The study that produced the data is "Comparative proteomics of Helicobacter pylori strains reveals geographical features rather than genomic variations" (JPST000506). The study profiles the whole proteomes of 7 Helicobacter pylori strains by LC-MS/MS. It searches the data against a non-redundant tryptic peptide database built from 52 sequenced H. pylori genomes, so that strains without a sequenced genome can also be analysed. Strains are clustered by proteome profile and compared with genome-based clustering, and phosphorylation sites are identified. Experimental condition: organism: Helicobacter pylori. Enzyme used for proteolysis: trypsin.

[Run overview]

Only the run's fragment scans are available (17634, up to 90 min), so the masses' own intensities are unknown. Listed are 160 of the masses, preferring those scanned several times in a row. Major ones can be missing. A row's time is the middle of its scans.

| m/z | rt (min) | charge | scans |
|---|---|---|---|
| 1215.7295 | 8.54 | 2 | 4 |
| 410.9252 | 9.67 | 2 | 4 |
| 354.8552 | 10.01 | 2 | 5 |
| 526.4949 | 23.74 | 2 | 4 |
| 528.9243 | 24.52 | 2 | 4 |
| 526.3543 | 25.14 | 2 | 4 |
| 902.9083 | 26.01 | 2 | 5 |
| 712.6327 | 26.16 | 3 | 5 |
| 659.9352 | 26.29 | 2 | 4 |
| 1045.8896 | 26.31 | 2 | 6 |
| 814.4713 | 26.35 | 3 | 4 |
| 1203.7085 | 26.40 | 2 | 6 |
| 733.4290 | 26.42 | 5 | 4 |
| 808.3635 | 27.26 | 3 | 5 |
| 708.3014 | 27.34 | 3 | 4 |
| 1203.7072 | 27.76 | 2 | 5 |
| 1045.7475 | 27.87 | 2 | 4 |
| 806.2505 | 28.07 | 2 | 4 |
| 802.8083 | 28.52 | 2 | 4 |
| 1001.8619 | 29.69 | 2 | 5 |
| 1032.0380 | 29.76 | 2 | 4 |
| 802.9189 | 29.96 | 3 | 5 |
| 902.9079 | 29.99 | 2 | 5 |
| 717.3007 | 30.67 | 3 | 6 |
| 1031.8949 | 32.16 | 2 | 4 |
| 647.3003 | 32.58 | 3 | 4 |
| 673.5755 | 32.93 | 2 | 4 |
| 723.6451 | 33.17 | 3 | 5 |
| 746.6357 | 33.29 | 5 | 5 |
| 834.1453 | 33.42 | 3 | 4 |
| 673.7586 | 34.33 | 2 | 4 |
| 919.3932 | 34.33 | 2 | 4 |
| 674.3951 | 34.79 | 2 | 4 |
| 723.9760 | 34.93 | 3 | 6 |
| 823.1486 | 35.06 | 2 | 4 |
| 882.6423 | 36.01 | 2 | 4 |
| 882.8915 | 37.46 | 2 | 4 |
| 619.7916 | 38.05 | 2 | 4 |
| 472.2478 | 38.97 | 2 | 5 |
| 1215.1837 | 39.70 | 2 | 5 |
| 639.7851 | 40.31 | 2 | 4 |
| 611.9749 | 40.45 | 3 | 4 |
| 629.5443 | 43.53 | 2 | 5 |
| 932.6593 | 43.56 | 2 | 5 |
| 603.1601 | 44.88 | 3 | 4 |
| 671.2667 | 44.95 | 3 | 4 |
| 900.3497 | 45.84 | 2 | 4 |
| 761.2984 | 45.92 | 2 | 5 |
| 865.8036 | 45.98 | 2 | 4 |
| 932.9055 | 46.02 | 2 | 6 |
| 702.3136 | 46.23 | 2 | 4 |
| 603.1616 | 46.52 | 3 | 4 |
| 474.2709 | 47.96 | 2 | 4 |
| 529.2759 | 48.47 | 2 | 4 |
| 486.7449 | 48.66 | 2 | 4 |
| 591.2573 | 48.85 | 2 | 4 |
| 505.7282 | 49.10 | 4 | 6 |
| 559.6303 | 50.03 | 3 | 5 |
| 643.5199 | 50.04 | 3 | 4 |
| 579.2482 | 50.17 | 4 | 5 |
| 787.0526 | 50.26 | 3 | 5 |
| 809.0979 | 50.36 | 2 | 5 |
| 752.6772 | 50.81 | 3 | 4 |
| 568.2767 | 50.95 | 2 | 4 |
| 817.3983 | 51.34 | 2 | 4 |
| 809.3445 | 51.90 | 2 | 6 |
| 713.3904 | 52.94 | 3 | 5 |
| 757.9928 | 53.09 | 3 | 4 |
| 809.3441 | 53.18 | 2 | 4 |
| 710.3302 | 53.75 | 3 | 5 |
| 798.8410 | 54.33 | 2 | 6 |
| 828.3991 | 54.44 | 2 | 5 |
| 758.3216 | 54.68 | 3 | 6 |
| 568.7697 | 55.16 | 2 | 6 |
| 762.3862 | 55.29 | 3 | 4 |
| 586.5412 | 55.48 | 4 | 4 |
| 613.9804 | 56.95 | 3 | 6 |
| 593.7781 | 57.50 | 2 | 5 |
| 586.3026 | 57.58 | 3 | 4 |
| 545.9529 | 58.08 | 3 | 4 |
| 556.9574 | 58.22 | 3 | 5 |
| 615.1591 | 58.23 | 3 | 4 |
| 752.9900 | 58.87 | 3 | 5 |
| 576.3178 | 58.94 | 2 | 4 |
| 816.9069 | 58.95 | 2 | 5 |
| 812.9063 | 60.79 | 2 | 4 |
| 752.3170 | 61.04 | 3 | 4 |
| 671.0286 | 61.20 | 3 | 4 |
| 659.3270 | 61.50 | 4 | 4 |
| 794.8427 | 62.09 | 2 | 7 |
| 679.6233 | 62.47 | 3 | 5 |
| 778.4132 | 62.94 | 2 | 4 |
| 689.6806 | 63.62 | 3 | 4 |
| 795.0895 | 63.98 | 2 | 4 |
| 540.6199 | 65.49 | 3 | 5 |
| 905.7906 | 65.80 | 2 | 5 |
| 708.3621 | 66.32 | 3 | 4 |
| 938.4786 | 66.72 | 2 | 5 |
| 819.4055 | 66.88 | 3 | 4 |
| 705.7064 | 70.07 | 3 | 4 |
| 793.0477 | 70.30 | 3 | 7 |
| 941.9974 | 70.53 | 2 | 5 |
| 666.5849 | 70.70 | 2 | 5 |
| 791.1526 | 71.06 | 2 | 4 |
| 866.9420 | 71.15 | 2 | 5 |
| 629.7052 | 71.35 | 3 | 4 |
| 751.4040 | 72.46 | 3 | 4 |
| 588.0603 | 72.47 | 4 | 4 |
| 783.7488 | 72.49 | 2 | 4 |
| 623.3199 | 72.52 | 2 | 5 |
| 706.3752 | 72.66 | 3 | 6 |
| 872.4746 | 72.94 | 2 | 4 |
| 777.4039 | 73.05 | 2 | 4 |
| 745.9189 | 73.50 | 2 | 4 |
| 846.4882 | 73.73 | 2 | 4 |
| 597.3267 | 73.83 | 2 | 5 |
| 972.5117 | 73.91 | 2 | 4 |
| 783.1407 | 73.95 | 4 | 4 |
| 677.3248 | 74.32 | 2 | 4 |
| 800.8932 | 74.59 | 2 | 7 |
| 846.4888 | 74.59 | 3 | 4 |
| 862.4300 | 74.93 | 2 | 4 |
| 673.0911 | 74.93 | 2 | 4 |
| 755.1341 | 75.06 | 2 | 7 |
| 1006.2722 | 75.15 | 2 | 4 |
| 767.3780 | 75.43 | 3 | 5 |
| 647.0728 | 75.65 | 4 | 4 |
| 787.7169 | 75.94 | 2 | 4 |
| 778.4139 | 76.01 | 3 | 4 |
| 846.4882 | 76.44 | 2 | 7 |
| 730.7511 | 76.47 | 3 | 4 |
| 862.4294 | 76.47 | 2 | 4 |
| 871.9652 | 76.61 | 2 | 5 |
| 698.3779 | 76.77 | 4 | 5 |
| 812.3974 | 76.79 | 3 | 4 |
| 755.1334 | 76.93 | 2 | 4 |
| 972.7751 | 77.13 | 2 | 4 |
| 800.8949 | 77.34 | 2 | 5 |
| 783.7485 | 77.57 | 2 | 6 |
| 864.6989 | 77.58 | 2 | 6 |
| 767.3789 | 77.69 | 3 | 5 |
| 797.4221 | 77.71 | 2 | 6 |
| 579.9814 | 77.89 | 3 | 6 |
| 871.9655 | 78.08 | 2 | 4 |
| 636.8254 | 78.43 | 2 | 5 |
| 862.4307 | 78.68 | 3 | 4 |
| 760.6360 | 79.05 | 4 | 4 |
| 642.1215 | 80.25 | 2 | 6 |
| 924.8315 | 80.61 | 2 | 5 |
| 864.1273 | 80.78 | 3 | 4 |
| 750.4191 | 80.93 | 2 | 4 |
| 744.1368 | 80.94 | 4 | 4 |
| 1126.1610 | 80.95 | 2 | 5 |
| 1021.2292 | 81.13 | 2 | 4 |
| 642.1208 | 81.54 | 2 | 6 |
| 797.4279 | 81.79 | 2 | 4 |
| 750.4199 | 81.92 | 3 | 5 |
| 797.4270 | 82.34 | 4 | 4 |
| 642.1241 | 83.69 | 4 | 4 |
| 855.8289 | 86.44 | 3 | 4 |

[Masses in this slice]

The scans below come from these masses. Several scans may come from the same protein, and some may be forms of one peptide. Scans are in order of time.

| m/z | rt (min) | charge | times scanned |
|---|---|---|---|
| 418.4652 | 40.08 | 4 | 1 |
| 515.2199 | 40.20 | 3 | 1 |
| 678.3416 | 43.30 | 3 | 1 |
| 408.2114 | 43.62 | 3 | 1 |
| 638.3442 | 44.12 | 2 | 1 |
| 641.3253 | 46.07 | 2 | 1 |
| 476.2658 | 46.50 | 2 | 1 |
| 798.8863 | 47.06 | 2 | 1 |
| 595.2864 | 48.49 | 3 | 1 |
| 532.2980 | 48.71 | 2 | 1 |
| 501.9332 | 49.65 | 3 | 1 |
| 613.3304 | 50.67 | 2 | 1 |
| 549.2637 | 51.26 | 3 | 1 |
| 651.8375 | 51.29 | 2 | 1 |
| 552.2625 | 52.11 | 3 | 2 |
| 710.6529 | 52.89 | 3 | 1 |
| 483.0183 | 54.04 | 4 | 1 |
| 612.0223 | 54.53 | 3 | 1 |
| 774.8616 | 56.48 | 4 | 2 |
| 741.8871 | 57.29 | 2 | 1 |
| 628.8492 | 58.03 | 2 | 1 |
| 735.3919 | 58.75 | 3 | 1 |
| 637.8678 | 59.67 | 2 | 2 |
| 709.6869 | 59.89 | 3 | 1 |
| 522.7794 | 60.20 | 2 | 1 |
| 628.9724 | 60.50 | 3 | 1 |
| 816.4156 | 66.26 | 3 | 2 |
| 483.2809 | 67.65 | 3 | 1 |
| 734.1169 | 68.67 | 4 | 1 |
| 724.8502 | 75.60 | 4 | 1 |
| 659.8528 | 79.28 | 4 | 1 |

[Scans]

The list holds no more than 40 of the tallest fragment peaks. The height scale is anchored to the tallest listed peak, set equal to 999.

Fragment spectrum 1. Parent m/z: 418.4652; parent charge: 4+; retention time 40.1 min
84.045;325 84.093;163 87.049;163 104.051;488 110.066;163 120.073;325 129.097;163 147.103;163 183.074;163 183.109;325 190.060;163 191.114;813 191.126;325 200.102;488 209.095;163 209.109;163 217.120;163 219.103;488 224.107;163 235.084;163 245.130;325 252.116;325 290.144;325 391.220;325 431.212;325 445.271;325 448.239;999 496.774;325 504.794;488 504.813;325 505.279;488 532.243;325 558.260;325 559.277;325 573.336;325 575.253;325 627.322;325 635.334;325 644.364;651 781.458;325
Assigned peaks:
- 445.271: y4
- 573.336: y5 +Q
- 644.364: y6 +A
- 391.220: y7^2 +H
- 448.239: y8^2 +N
- 627.322: y11^2 +NML
- 290.144: b3 +AFA
- 532.243: b5 +QN
- 191.114: a2
- 84.045: imm(Q-17)
- 104.051: imm(M)
Peptide matches:
#1 AFAQNMLNHAQVQAK (0.99)
From: SabA N-terminal extracellular adhesion domain-containing protein (C2R72_03030, A0A2T6VP62)

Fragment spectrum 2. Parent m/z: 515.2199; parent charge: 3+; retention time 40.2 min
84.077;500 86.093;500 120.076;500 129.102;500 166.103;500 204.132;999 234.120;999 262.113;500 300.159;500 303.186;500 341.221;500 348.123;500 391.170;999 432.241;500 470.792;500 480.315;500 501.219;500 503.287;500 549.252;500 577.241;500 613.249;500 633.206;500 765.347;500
Assigned peaks:
- 204.132: y2 +GK
- 432.241: y4 +EV
- 577.241: y10^2
- 262.113: b2 +NF
- 129.102: y1-18
- 234.120: a2
- 86.093: imm(L/I)
Peptide matches:
#1 NFELDC(cam)DM(ox)AEVGK (0.90)
From: ATP synthase subunit alpha (atpA, P55987)

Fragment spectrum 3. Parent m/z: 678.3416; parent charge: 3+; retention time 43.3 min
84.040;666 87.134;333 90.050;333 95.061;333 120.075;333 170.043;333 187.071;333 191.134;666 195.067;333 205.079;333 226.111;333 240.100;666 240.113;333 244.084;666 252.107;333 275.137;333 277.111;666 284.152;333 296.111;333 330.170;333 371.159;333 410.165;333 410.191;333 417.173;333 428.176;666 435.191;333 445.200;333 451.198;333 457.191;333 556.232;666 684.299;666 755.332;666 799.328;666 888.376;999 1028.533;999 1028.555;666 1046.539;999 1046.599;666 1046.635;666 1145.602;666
Assigned peaks:
- 205.079: y2 +DA
- 888.376: y8
- 435.191: b4
- 1046.539: b10
- 1145.602: b11 +V
- 187.071: y2-18
- 417.173: b4-18
- 330.170: b6-17^2
- 1028.533: b10-18
- 428.176: int(PQSD)
- 556.232: int(PQSDQ)
Peptide matches:
#1 AFESLKPSVSVPQSDQQDA (0.60)
From: Phosphate acyltransferase (plsX, A0ABD7CAS5), if the peptide is right

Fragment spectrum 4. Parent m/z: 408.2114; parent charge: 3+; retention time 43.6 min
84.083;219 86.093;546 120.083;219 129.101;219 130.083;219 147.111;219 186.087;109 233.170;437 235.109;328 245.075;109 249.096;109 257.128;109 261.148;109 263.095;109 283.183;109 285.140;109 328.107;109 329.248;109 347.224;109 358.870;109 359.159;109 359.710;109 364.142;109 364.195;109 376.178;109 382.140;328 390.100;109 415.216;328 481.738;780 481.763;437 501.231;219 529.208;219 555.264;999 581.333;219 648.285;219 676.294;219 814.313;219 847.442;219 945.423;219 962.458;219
Assigned peaks:
- 147.111: y1 +K
- 347.224: y3 +SL
- 581.333: y5 +FS
- 847.442: y7 +EH
- 962.458: y8 +D
- 481.738: y8^2
- 555.264: y9^2 +F
- 129.101: y1-18
- 415.216: y7-18^2
- 945.423: b8-18
- 529.208: int(FDEH)
- 120.083: imm(F)
Peptide matches:
#1 LFDEHFSSLK (0.99)
From: Oligoendopeptidase F, plasmid (pepF1, A0AAD1DBB7)

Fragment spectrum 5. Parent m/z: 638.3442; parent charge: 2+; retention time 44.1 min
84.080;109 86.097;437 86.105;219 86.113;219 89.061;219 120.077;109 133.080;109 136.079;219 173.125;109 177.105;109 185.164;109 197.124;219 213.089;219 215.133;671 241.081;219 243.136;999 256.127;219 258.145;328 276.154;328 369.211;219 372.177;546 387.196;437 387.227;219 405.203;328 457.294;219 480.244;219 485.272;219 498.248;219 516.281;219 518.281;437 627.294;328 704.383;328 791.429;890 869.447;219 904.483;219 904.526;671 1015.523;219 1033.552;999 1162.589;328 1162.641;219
Assigned peaks:
- 276.154: y2 +EK
- 405.203: y3 +E
- 518.281: y4 +I
- 704.383: y6 +SV
- 791.429: y7 +S
- 904.483: y8 +I
- 1033.552: y9 +E
- 1162.589: y10 +E
- 243.136: b2 +LE
- 372.177: b3 +E
- 258.145: y2-18
- 1015.523: y9-18
- 387.227: int(ISSV)
- 84.080: imm(K-17)
- 86.097: imm(L/I)
Peptide matches:
#1 LEEISSVIEEK (0.99)
From: ATP synthase subunit alpha (atpA, P55987)

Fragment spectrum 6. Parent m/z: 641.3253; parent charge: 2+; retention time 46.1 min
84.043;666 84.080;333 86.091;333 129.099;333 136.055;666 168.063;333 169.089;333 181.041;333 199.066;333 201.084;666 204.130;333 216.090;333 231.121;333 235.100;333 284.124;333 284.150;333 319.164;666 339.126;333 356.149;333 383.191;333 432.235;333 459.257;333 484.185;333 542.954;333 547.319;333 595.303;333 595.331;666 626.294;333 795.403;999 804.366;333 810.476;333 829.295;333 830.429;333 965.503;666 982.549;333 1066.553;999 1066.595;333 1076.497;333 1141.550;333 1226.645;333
Assigned peaks:
- 204.130: y2 +GK
- 319.164: y3 +D
- 595.303: y5 +YL
- 795.403: y7 +EA
- 965.503: y9 +GI
- 1066.553: y10 +T
- 84.080: imm(K-17)
Peptide matches:
#1 SQTGIEAYLDGK (0.99)
From: Flagellar hook protein FlgE (flgE, P50610)

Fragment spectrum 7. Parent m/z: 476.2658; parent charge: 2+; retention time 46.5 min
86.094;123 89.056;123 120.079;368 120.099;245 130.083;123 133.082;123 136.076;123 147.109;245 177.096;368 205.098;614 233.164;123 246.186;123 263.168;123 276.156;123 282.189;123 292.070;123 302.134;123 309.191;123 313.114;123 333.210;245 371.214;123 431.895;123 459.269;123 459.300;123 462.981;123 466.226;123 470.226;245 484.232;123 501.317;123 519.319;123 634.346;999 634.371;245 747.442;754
Assigned peaks:
- 246.186: y2 +VK
- 333.210: y3 +S
- 519.319: y5 +SV
- 634.346: y6 +D
- 747.442: y7 +L
- 205.098: b2 +GF
- 501.317: y5-18
- 86.094: imm(L/I)
- 120.079: imm(F)
Peptide matches:
#1 GFLDSVSVK (0.99)
From: ATP synthase subunit alpha (atpA, P55987)

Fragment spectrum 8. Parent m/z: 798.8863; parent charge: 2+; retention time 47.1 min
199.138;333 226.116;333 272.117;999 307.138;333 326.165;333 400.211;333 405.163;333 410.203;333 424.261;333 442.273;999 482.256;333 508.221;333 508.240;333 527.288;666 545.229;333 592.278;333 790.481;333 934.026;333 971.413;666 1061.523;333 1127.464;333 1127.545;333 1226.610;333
Assigned peaks:
- 307.138: y2 +C(cam)K
- 508.221: y4 +NS
- 971.413: y8
- 527.288: b6
Peptide matches:
#1 VGDVVGVGC(cam)FVNSC(cam)K (0.90)
From: a variant or close relative of Alcohol dehydrogenase (BIZ48_05780, A0A1Q9J8M6)

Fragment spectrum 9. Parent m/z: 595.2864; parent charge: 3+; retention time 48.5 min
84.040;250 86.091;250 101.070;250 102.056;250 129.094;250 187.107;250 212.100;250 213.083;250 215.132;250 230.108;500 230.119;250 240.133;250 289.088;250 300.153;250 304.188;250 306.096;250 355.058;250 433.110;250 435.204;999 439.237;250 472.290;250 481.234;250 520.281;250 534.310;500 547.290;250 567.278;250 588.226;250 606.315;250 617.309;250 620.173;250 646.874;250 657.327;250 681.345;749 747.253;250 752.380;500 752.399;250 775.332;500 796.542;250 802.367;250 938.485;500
Assigned peaks:
- 435.204: y3 +C(cam)QK
- 681.345: y5 +FV
- 752.380: y6 +A
- 938.485: y8 +SV
- 775.332: b8
- 102.056: imm(E)
Peptide matches:
#1 ASAVEMEGASVAFVC(cam)QK (0.90)
From: Aminodeoxyfutalosine nucleosidase (BB432_01310, A0AAX0RL35)

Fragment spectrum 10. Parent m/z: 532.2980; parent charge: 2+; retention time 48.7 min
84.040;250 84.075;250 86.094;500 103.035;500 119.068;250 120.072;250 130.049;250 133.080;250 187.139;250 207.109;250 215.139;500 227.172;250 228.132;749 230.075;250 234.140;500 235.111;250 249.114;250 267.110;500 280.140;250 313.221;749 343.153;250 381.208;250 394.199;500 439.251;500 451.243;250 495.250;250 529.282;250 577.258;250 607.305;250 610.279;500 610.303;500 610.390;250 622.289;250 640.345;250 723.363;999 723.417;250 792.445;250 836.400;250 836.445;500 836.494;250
Assigned peaks:
- 234.140: y2 +SK
- 381.208: y3 +F
- 495.250: y4 +N
- 610.279: y5 +D
- 723.363: y6 +L
- 836.445: y7 +I
- 228.132: b3 +GGL
- 86.094: imm(L/I)
Peptide matches:
#1 GGLILDNFSK (0.99)
From: Glutathionylspermidine synthase family protein (F7218_00660, A0A7K1NCX4)

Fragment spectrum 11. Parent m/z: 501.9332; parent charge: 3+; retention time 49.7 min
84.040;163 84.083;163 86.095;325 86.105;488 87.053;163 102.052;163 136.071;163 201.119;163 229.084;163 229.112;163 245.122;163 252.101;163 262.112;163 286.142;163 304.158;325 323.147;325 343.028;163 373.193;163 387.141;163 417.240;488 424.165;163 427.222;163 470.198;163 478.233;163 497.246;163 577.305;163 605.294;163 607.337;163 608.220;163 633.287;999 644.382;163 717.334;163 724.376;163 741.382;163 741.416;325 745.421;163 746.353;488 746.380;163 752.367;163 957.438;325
Assigned peaks:
- 304.158: y2 +ER
- 417.240: y3 +I
- 644.382: y5 +NL
- 323.147: b3 +NHA
- 633.287: b5 +FY
- 746.353: b6 +L
- 741.382: y6-17
- 957.438: b8-17
- 86.095: imm(L/I)
Peptide matches:
#1 NHAFYLNNLIER (0.95)
From: a variant or close relative of Oligoendopeptidase F, plasmid (pepF1, A0AAD1DBB7)

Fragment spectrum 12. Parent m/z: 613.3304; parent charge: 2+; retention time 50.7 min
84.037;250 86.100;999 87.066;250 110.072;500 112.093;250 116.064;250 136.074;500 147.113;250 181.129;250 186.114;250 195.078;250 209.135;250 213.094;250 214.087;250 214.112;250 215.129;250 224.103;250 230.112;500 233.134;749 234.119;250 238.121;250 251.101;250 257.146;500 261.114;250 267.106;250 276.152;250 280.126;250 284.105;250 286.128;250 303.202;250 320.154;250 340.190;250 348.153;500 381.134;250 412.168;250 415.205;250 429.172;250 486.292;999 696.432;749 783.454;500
Assigned peaks:
- 147.113: y1 +K
- 276.152: y2 +E
- 486.292: y4 +PI
- 696.432: y6 +PL
- 783.454: y7 +S
- 280.126: b3 +(pyro)-QAP
- 348.153: int(PYS)
- 136.074: imm(Y)
Peptide matches:
#1 (pyro)-QAPYSPLPIEK (0.99)
From: ATP synthase subunit alpha (atpA, P55987)

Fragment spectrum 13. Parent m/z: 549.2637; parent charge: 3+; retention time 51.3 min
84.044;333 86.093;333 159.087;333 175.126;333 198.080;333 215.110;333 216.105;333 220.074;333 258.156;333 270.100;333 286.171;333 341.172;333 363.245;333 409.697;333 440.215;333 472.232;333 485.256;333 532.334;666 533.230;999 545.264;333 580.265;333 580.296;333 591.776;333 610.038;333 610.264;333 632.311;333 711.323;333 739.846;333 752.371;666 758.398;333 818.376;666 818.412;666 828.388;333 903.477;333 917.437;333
Assigned peaks:
- 533.230: y4
- 632.311: y5 +V
- 818.376: y6 +W
- 409.697: y6^2
- 917.437: y7 +V
- 828.388: b9
- 711.323: b8-18
- 440.215: int(PDGVA)
- 84.044: imm(E-18)
Peptide matches:
#1 MSAPDGVAVWVNEDR (0.90)
From: 4Fe-4S dicluster domain-containing protein (EC547_02945, A0A024C430)

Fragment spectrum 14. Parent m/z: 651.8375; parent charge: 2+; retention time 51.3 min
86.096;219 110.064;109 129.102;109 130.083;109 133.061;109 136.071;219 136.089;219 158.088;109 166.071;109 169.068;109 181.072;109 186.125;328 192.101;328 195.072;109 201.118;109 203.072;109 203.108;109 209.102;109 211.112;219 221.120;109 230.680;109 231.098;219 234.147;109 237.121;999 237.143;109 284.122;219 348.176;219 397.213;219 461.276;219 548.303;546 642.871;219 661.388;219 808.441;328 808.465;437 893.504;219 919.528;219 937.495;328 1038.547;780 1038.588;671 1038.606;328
Assigned peaks:
- 234.147: y2 +SK
- 461.276: y5 +LGG
- 548.303: y6 +S
- 661.388: y7 +L
- 808.465: y8 +F
- 937.495: y9 +E
- 1038.547: y10 +T
- 129.102: y1-18
- 237.121: a2
- 86.096: imm(L/I)
Peptide matches:
#1 TYTEFLSLGGSK (0.99)
From: Oligoendopeptidase F, plasmid (pepF1, A0AAD1DBB7)

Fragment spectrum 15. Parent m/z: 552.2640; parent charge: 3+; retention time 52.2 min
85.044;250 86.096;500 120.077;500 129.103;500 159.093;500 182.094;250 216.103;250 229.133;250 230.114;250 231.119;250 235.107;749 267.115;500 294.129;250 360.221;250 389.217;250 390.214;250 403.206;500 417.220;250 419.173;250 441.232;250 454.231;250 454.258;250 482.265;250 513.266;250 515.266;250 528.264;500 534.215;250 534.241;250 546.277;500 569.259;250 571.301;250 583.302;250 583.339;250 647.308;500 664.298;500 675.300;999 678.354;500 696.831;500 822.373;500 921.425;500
Assigned peaks:
- 417.220: y3 +NQR
- 675.300: y5 +EE
- 822.373: y6 +F
- 696.831: y10^2
- 534.241: b4
- 647.308: b5 +I
- 235.107: a2
- 86.096: imm(L/I)
- 159.093: imm(W)
Peptide matches:
#1 DFDRIWFEENQR (0.99)
From: Oligoendopeptidase F, plasmid (pepF1, A0AAD1DBB7)

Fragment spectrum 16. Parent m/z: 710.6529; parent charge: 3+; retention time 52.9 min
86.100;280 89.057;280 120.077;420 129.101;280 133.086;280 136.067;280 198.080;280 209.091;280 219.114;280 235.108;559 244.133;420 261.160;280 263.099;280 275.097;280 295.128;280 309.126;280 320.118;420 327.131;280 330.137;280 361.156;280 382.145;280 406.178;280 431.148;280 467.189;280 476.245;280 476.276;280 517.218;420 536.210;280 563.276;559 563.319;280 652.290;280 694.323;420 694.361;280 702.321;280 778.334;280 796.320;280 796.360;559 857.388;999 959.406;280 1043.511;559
Assigned peaks:
- 261.160: y2 +NK
- 476.245: y4 +SQ
- 563.276: y5 +S
- 694.323: y6 +M
- 857.388: y7 +Y
- 263.099: b2 +DF
- 320.118: b3 +G
- 467.189: b4 +F
- 796.320: b7 +SNQ
- 959.406: b8 +Y
- 129.101: y1-18
- 244.133: y2-17
- 536.210: b5-18
- 235.108: a2
- 330.137: int(SNQ)
Peptide matches:
#1 DFGFSNQYQSVYMSSQNK (0.99)
From: TonB-dependent receptor family protein (F7218_04630, A0A7K1P0Z6)

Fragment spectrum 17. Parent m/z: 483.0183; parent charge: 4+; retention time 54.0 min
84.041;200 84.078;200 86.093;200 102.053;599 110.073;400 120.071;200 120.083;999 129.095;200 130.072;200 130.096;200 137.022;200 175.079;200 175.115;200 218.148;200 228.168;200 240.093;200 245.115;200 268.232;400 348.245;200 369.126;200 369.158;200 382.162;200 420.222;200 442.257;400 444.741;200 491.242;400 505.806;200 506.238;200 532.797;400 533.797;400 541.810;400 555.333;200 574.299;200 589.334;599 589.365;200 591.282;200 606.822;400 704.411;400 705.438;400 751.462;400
Assigned peaks:
- 218.148: y2 +AK
- 704.411: y6
- 541.810: y9^2 +QLH
- 228.168: b2 +KV
- 442.257: b4 +VD
- 589.334: b5 +F
- 532.797: y9-18^2
- 102.053: imm(E)
- 110.073: imm(H)
- 120.083: imm(F)
Peptide matches:
#1 KVVDFEEQLHPFLEAK (0.90)
From: ATP synthase subunit alpha (atpA, P55987)

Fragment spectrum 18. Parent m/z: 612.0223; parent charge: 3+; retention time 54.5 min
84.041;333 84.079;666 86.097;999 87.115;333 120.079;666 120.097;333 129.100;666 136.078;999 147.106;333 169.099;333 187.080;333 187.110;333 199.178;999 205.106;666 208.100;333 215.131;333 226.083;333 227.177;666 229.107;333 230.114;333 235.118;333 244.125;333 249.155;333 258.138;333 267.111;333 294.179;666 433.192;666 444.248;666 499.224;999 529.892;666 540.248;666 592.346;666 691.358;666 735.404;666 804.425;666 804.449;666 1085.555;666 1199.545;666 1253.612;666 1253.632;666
Assigned peaks:
- 1253.612: y11
- 691.358: y12^2 +K
- 804.449: y14^2 +LL
- 227.177: b2 +IL
- 199.178: a2
- 86.097: imm(L/I)
- 120.079: imm(F)
- 136.078: imm(Y)
Peptide matches:
#1 ILLLKPAFQYSDNIAK (0.60)
From: Neuraminyllactose-binding hemagglutinin (hpaA, Q48264), if the peptide is right

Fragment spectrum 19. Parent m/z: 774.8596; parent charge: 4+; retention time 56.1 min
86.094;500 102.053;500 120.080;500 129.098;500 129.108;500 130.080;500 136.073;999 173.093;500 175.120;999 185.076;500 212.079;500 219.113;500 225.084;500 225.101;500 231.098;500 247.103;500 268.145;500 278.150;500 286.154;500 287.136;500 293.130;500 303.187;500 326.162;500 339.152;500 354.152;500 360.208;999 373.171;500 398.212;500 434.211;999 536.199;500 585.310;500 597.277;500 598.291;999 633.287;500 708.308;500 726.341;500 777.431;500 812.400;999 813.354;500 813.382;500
Assigned peaks:
- 175.120: y1 +R
- 434.211: y3 +MQ
- 597.277: y4 +Y
- 286.154: y2-17
- 708.308: y5-17
- 219.113: a2
- 86.094: imm(L/I)
- 102.053: imm(E)
- 120.080: imm(F)
Peptide matches:
#1 M(ox)VLYQITEQNFNHSFSAEESQYMQR (0.55)
From: a variant or close relative of Peptidylprolyl isomerase (B0X41_07305, A0AB36KDM9), if the peptide is right

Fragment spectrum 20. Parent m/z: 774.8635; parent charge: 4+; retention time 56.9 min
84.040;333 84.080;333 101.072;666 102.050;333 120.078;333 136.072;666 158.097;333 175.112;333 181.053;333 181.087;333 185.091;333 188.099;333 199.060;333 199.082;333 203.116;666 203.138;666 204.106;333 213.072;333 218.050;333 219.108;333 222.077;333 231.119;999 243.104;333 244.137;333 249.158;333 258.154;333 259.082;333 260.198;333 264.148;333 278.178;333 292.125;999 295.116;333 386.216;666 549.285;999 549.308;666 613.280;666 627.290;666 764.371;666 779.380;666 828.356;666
Assigned peaks:
- 613.280: y4
- 828.356: y6 +SQ
- 231.119: b2 +MV
- 386.216: y3-64
- 764.371: y6-64
- 101.072: imm(Q)
- 120.078: imm(F)
Peptide matches:
#1 MVLYQITEQNFNHSFSAEESQYM(ox)QR (0.60)
From: a variant or close relative of Peptidylprolyl isomerase (B0X41_07305, A0AB36KDM9), if the peptide is right

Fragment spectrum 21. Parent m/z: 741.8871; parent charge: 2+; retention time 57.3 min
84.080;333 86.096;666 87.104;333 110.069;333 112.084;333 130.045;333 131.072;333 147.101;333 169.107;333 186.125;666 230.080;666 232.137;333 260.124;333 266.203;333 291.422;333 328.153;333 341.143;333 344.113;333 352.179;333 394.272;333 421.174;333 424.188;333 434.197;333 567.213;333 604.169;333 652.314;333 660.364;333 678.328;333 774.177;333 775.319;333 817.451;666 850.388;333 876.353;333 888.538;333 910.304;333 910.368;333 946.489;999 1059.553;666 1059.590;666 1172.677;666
Assigned peaks:
- 232.137: y2 +GR
- 817.451: y7
- 946.489: y8 +E
- 1059.553: y9 +L
- 424.188: b3 +YM(ox)L
- 86.096: imm(L/I)
Peptide matches:
#1 YM(ox)LLEETILEGR (0.90)
From: 4Fe-4S dicluster domain-containing protein (EC547_02945, A0A024C430)

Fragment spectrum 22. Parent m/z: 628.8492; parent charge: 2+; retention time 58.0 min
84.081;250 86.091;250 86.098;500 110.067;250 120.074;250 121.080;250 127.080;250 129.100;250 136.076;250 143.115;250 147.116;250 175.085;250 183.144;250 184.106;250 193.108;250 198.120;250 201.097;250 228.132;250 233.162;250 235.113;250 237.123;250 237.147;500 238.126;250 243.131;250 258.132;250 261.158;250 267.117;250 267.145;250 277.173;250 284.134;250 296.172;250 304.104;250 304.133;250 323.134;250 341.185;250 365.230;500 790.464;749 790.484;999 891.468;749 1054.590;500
Assigned peaks:
- 790.484: y7
- 1054.590: y9 +TY
- 304.133: b3 +AMT
- 84.081: imm(K-17)
- 86.098: imm(L/I)
- 136.076: imm(Y)
Peptide matches:
#1 AMTYAQLLFAK (0.90)
From: a variant or close relative of Oligoendopeptidase F, plasmid (pepF1, A0AAD1DBB7)

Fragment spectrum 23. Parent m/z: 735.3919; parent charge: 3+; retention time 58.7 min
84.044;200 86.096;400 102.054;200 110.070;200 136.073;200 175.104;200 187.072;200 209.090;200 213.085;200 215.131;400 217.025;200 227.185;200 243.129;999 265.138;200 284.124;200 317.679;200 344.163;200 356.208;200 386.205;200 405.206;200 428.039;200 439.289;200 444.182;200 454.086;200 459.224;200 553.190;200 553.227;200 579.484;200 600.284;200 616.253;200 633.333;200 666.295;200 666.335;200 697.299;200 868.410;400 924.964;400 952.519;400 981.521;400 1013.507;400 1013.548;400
Assigned peaks: no ion series assigned
Peptide matches: not identified

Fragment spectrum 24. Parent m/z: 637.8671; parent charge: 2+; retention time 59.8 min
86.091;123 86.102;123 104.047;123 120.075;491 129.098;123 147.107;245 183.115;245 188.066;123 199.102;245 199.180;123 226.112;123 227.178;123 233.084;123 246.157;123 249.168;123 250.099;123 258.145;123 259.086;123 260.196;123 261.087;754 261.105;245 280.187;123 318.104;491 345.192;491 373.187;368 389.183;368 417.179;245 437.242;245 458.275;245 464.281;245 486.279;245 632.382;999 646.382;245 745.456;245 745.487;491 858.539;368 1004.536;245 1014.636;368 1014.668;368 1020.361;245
Assigned peaks:
- 260.196: y2 +IK
- 464.281: y4 +GF
- 632.382: y6 +PA
- 745.456: y7 +I
- 858.539: y8 +L
- 1014.636: y10 +GV
- 261.087: b2 +ME
- 417.179: b4 +GV
- 389.183: a4
- 373.187: int(PAGF)
Peptide matches:
#1 MEGVLIPAGFIK (0.99)
From: Neuraminyllactose-binding hemagglutinin (hpaA, Q48261)

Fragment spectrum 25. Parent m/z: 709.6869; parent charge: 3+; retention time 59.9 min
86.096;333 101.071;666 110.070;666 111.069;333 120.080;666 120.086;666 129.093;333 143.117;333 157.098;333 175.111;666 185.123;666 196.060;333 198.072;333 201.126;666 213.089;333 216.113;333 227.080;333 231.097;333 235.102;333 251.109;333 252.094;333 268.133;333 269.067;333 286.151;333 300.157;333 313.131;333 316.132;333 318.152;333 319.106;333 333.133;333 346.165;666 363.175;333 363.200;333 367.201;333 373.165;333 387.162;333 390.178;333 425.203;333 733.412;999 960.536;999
Assigned peaks:
- 363.175: y3 +GMR
- 733.412: y7
- 367.201: y7^2
- 960.536: y10 +GGL
- 387.162: b3-18
- 86.096: imm(L/I)
- 101.071: imm(Q)
- 120.080: imm(F)
Peptide matches:
#1 EFQAQTEGEFGGLGITVGMR (0.60)
From: Peptidase S41 (B0X56_03870, A0ABD6QXG8), if the peptide is right

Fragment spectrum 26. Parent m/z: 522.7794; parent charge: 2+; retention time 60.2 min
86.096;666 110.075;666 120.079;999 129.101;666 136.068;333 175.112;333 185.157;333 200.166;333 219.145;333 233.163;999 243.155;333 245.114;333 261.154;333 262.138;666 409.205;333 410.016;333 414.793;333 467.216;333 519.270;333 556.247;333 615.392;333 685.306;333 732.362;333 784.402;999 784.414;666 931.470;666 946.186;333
Assigned peaks:
- 262.138: y2 +DK
- 409.205: y3 +F
- 685.306: y5 +EF
- 784.402: y6 +V
- 931.470: y7 +F
- 261.154: b2 +LF
- 129.101: y1-18
- 245.114: y2-17
- 233.163: a2
- 86.096: imm(L/I)
- 120.079: imm(F)
Peptide matches:
#1 LFVEFFDK (0.98)
From: Fibronectin type-III domain-containing protein (B0X56_01120, A0ABD6QYU7)

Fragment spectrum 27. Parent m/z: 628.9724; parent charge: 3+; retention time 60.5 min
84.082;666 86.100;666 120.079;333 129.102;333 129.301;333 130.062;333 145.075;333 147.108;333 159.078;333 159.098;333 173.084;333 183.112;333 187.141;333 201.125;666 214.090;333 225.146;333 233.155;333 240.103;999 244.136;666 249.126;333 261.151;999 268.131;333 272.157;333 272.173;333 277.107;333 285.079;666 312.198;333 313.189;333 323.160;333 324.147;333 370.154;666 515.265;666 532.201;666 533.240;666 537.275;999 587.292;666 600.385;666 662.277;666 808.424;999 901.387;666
Assigned peaks:
- 261.151: y2 +NK
- 537.275: y4 +FE
- 808.424: y7 +SAL
- 533.240: b4
- 662.277: b5 +E
- 129.102: y1-18
- 84.082: imm(K-17)
- 120.079: imm(F)
Peptide matches:
#1 M(ox)KEQEWDLSALFENK isolated at M+1 (0.75)
From: Oligoendopeptidase F, plasmid (pepF1, A0AAD1DBB7), if the peptide is right

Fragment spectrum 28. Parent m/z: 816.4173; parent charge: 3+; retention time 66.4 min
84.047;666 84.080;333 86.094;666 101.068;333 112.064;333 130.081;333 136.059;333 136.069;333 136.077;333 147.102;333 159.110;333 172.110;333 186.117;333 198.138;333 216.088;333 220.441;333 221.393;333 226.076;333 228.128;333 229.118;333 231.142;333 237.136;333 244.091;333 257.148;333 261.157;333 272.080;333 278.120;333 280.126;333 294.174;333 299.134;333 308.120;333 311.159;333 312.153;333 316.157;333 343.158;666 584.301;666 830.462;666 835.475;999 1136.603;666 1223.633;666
Assigned peaks:
- 835.475: y7
- 1136.603: y10 +DSV
- 1223.633: y11 +S
- 244.091: b2 +EN
- 584.301: b5 +LNI
- 84.080: imm(K-17)
- 86.094: imm(L/I)
- 136.077: imm(Y)
Peptide matches:
#1 ENLNIFVSGYSSDSVTNNVLFK (0.60)
From: Flagellar hook protein FlgE (flgE, P50610), if the peptide is right

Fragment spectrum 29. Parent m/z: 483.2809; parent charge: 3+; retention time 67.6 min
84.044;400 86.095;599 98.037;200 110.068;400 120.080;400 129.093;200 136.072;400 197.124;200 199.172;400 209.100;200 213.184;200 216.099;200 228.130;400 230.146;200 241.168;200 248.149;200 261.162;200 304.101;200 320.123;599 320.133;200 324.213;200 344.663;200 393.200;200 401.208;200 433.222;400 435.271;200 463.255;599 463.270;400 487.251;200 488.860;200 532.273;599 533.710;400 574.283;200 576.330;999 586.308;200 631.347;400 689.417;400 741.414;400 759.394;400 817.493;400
Assigned peaks:
- 463.255: y4
- 576.330: y5 +I
- 689.417: y6 +L
- 817.493: y7 +Q
- 320.123: b3 +DGF
- 532.273: b5 +IV
- 631.347: b6 +V
- 759.394: b7 +Q
- 230.146: y2-18
- 216.099: int(SQ)
- 84.044: imm(Q-17)
- 86.095: imm(L/I)
- 120.080: imm(F)
Peptide matches:
#1 DGFIVVQLISQTK (0.99)
From: Peptidylprolyl isomerase (B0X41_07305, A0AB36KDM9)

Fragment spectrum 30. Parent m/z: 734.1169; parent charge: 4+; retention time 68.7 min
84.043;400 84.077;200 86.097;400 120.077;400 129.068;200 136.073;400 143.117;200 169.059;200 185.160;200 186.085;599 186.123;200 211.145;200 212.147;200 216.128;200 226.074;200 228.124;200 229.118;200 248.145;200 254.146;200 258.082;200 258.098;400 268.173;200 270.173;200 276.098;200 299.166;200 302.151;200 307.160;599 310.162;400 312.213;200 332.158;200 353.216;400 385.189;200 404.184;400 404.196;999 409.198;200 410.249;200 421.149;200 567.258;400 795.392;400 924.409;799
Assigned peaks: no ion series assigned
Peptide matches: not identified

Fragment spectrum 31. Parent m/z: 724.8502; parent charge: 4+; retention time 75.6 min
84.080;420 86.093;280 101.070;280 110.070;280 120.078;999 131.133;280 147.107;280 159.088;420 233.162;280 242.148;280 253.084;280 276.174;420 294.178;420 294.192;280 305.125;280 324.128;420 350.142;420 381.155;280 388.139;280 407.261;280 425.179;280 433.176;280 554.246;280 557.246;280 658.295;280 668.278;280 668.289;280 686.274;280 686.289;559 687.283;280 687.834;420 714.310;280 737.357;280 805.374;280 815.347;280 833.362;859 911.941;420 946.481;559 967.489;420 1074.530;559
Assigned peaks:
- 294.178: y2 +FK
- 407.261: y3 +L
- 687.834: y11^2
- 737.357: y12^2 +V
- 911.941: y14^2 +WY
- 324.128: b3 +DHA
- 425.179: b4 +T
- 686.289: b6 +FN
- 833.362: b7 +F
- 805.374: b13^2
- 554.246: b5-18
- 668.278: b6-18
- 815.347: b7-18
- 658.295: a6
- 84.080: imm(K-17)
- 101.070: imm(Q)
- 110.070: imm(H)
Peptide matches:
#1 DHATFNFLQWYVSEQHEEEVLFK (0.90)
From: Bacterial non-heme ferritin (ftnA, P52093)

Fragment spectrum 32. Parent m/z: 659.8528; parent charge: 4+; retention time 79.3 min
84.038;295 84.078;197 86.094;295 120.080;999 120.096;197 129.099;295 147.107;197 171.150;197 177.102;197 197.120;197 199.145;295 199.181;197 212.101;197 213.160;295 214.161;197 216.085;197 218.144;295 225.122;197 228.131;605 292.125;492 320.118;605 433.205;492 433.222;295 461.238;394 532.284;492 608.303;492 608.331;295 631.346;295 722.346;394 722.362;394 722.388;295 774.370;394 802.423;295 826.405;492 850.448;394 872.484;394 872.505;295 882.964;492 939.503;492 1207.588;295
Compared with scan 29, this peptide measures about 1188.56 Da heavier. The peaks in common include that scan's b3, b5 and b6.
Assigned peaks:
- 461.238: y4
- 608.303: y5 +F
- 722.346: y6 +N
- 826.405: y14^2
- 320.118: b3 +DGF
- 433.205: b4 +I
- 532.284: b5 +V
- 631.346: b6 +V
- 872.484: b8 +QL
- 774.370: y13-17^2
- 292.125: a3
- 171.150: int(VV-28)
- 199.145: int(VV)
- 213.160: int(IV)
- 86.094: imm(L/I)
- 120.080: imm(F)
Peptide matches:
#1 DGFIVVQLISQTKDELQNFNEAK (0.90)
From: a variant or close relative of Peptidylprolyl isomerase (B0X41_07305, A0AB36KDM9)

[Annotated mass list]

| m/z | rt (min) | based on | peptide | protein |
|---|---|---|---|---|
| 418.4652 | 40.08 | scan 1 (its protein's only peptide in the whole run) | AFAQNMLNHAQVQAK | SabA N-terminal extracellular adhesion domain-containing protein (A0A2T6VP62) (rests on one peptide) |
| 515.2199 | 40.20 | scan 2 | NFELDC(cam)DM(ox)AEVGK | atpA |
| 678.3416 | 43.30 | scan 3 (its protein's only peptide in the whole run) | AFESLKPSVSVPQSDQQDA (uncertain) | plsX, if the peptide is right (rests on one peptide) |
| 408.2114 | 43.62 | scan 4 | LFDEHFSSLK | pepF1 |
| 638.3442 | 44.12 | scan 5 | LEEISSVIEEK | atpA |
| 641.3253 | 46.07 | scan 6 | SQTGIEAYLDGK | flgE |
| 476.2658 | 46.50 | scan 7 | GFLDSVSVK | atpA |
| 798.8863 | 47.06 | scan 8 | VGDVVGVGC(cam)FVNSC(cam)K | a variant or close relative of Alcohol dehydrogenase (A0A1Q9J8M6) |
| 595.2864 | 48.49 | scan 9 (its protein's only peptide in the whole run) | ASAVEMEGASVAFVC(cam)QK | Aminodeoxyfutalosine nucleosidase (A0AAX0RL35) (rests on one peptide) |
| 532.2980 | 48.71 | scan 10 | GGLILDNFSK | Glutathionylspermidine synthase family protein (A0A7K1NCX4) |
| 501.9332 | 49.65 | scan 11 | NHAFYLNNLIER | a variant or close relative of pepF1 |
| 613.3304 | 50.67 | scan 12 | (pyro)-QAPYSPLPIEK | atpA |
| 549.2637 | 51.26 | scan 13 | MSAPDGVAVWVNEDR | 4Fe-4S dicluster domain-containing protein (A0A024C430) |
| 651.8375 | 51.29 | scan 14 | TYTEFLSLGGSK | pepF1 |
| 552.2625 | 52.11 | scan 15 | DFDRIWFEENQR | pepF1 |
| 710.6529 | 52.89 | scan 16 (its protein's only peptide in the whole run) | DFGFSNQYQSVYMSSQNK | TonB-dependent receptor family protein (A0A7K1P0Z6) (rests on one peptide) |
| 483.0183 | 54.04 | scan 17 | KVVDFEEQLHPFLEAK | atpA |
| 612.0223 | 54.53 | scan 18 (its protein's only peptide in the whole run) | ILLLKPAFQYSDNIAK (uncertain) | hpaA, if the peptide is right (rests on one peptide) |
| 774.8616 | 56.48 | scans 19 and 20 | MVLYQITEQNFNHSFSAEESQYM(ox)QR (uncertain) | a variant or close relative of Peptidylprolyl isomerase (A0AB36KDM9), if the peptide is right |
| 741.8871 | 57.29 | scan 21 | YM(ox)LLEETILEGR | 4Fe-4S dicluster domain-containing protein (A0A024C430) |
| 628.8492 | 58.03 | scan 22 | AMTYAQLLFAK | a variant or close relative of pepF1 |
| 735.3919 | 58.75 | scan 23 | not assigned | - |
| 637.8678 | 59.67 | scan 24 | MEGVLIPAGFIK | hpaA |
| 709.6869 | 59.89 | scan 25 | EFQAQTEGEFGGLGITVGMR (uncertain) | Peptidase S41 (A0ABD6QXG8), if the peptide is right |
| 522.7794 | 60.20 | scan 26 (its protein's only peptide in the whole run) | LFVEFFDK | Fibronectin type-III domain-containing protein (A0ABD6QYU7) (rests on one peptide) |
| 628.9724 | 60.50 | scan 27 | M(ox)KEQEWDLSALFENK isolated at M+1 (uncertain) | pepF1, if the peptide is right |
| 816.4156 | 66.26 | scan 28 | ENLNIFVSGYSSDSVTNNVLFK (uncertain) | flgE, if the peptide is right |
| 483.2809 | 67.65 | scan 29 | DGFIVVQLISQTK | Peptidylprolyl isomerase (A0AB36KDM9) |
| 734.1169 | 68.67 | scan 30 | not assigned | - |
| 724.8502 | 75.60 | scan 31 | DHATFNFLQWYVSEQHEEEVLFK | ftnA |
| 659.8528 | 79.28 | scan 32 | DGFIVVQLISQTKDELQNFNEAK | a variant or close relative of Peptidylprolyl isomerase (A0AB36KDM9) |

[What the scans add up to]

- Scans 2, 5, 7, 12 and 17: 5 peptides of ATP synthase subunit alpha (atpA, P55987). These scans cover residues 6-16, 19-31, 423-433 and 444-468 of its 503 residues.
- Scans 4, 11, 14, 15 and 22: 5 peptides of Oligoendopeptidase F, plasmid (pepF1, A0AAD1DBB7) or of its close relatives. Scan 27 may belong here too.
- Scans 13 and 21: 2 peptides of 4Fe-4S dicluster domain-containing protein (EC547_02945, A0A024C430). These scans cover residues 4-18 and 100-111 of its 113 residues.
- Scans 29 and 32: 2 peptides of Peptidylprolyl isomerase (B0X41_07305, A0AB36KDM9) or of its close relatives. Scans 19 and 20 may belong here too.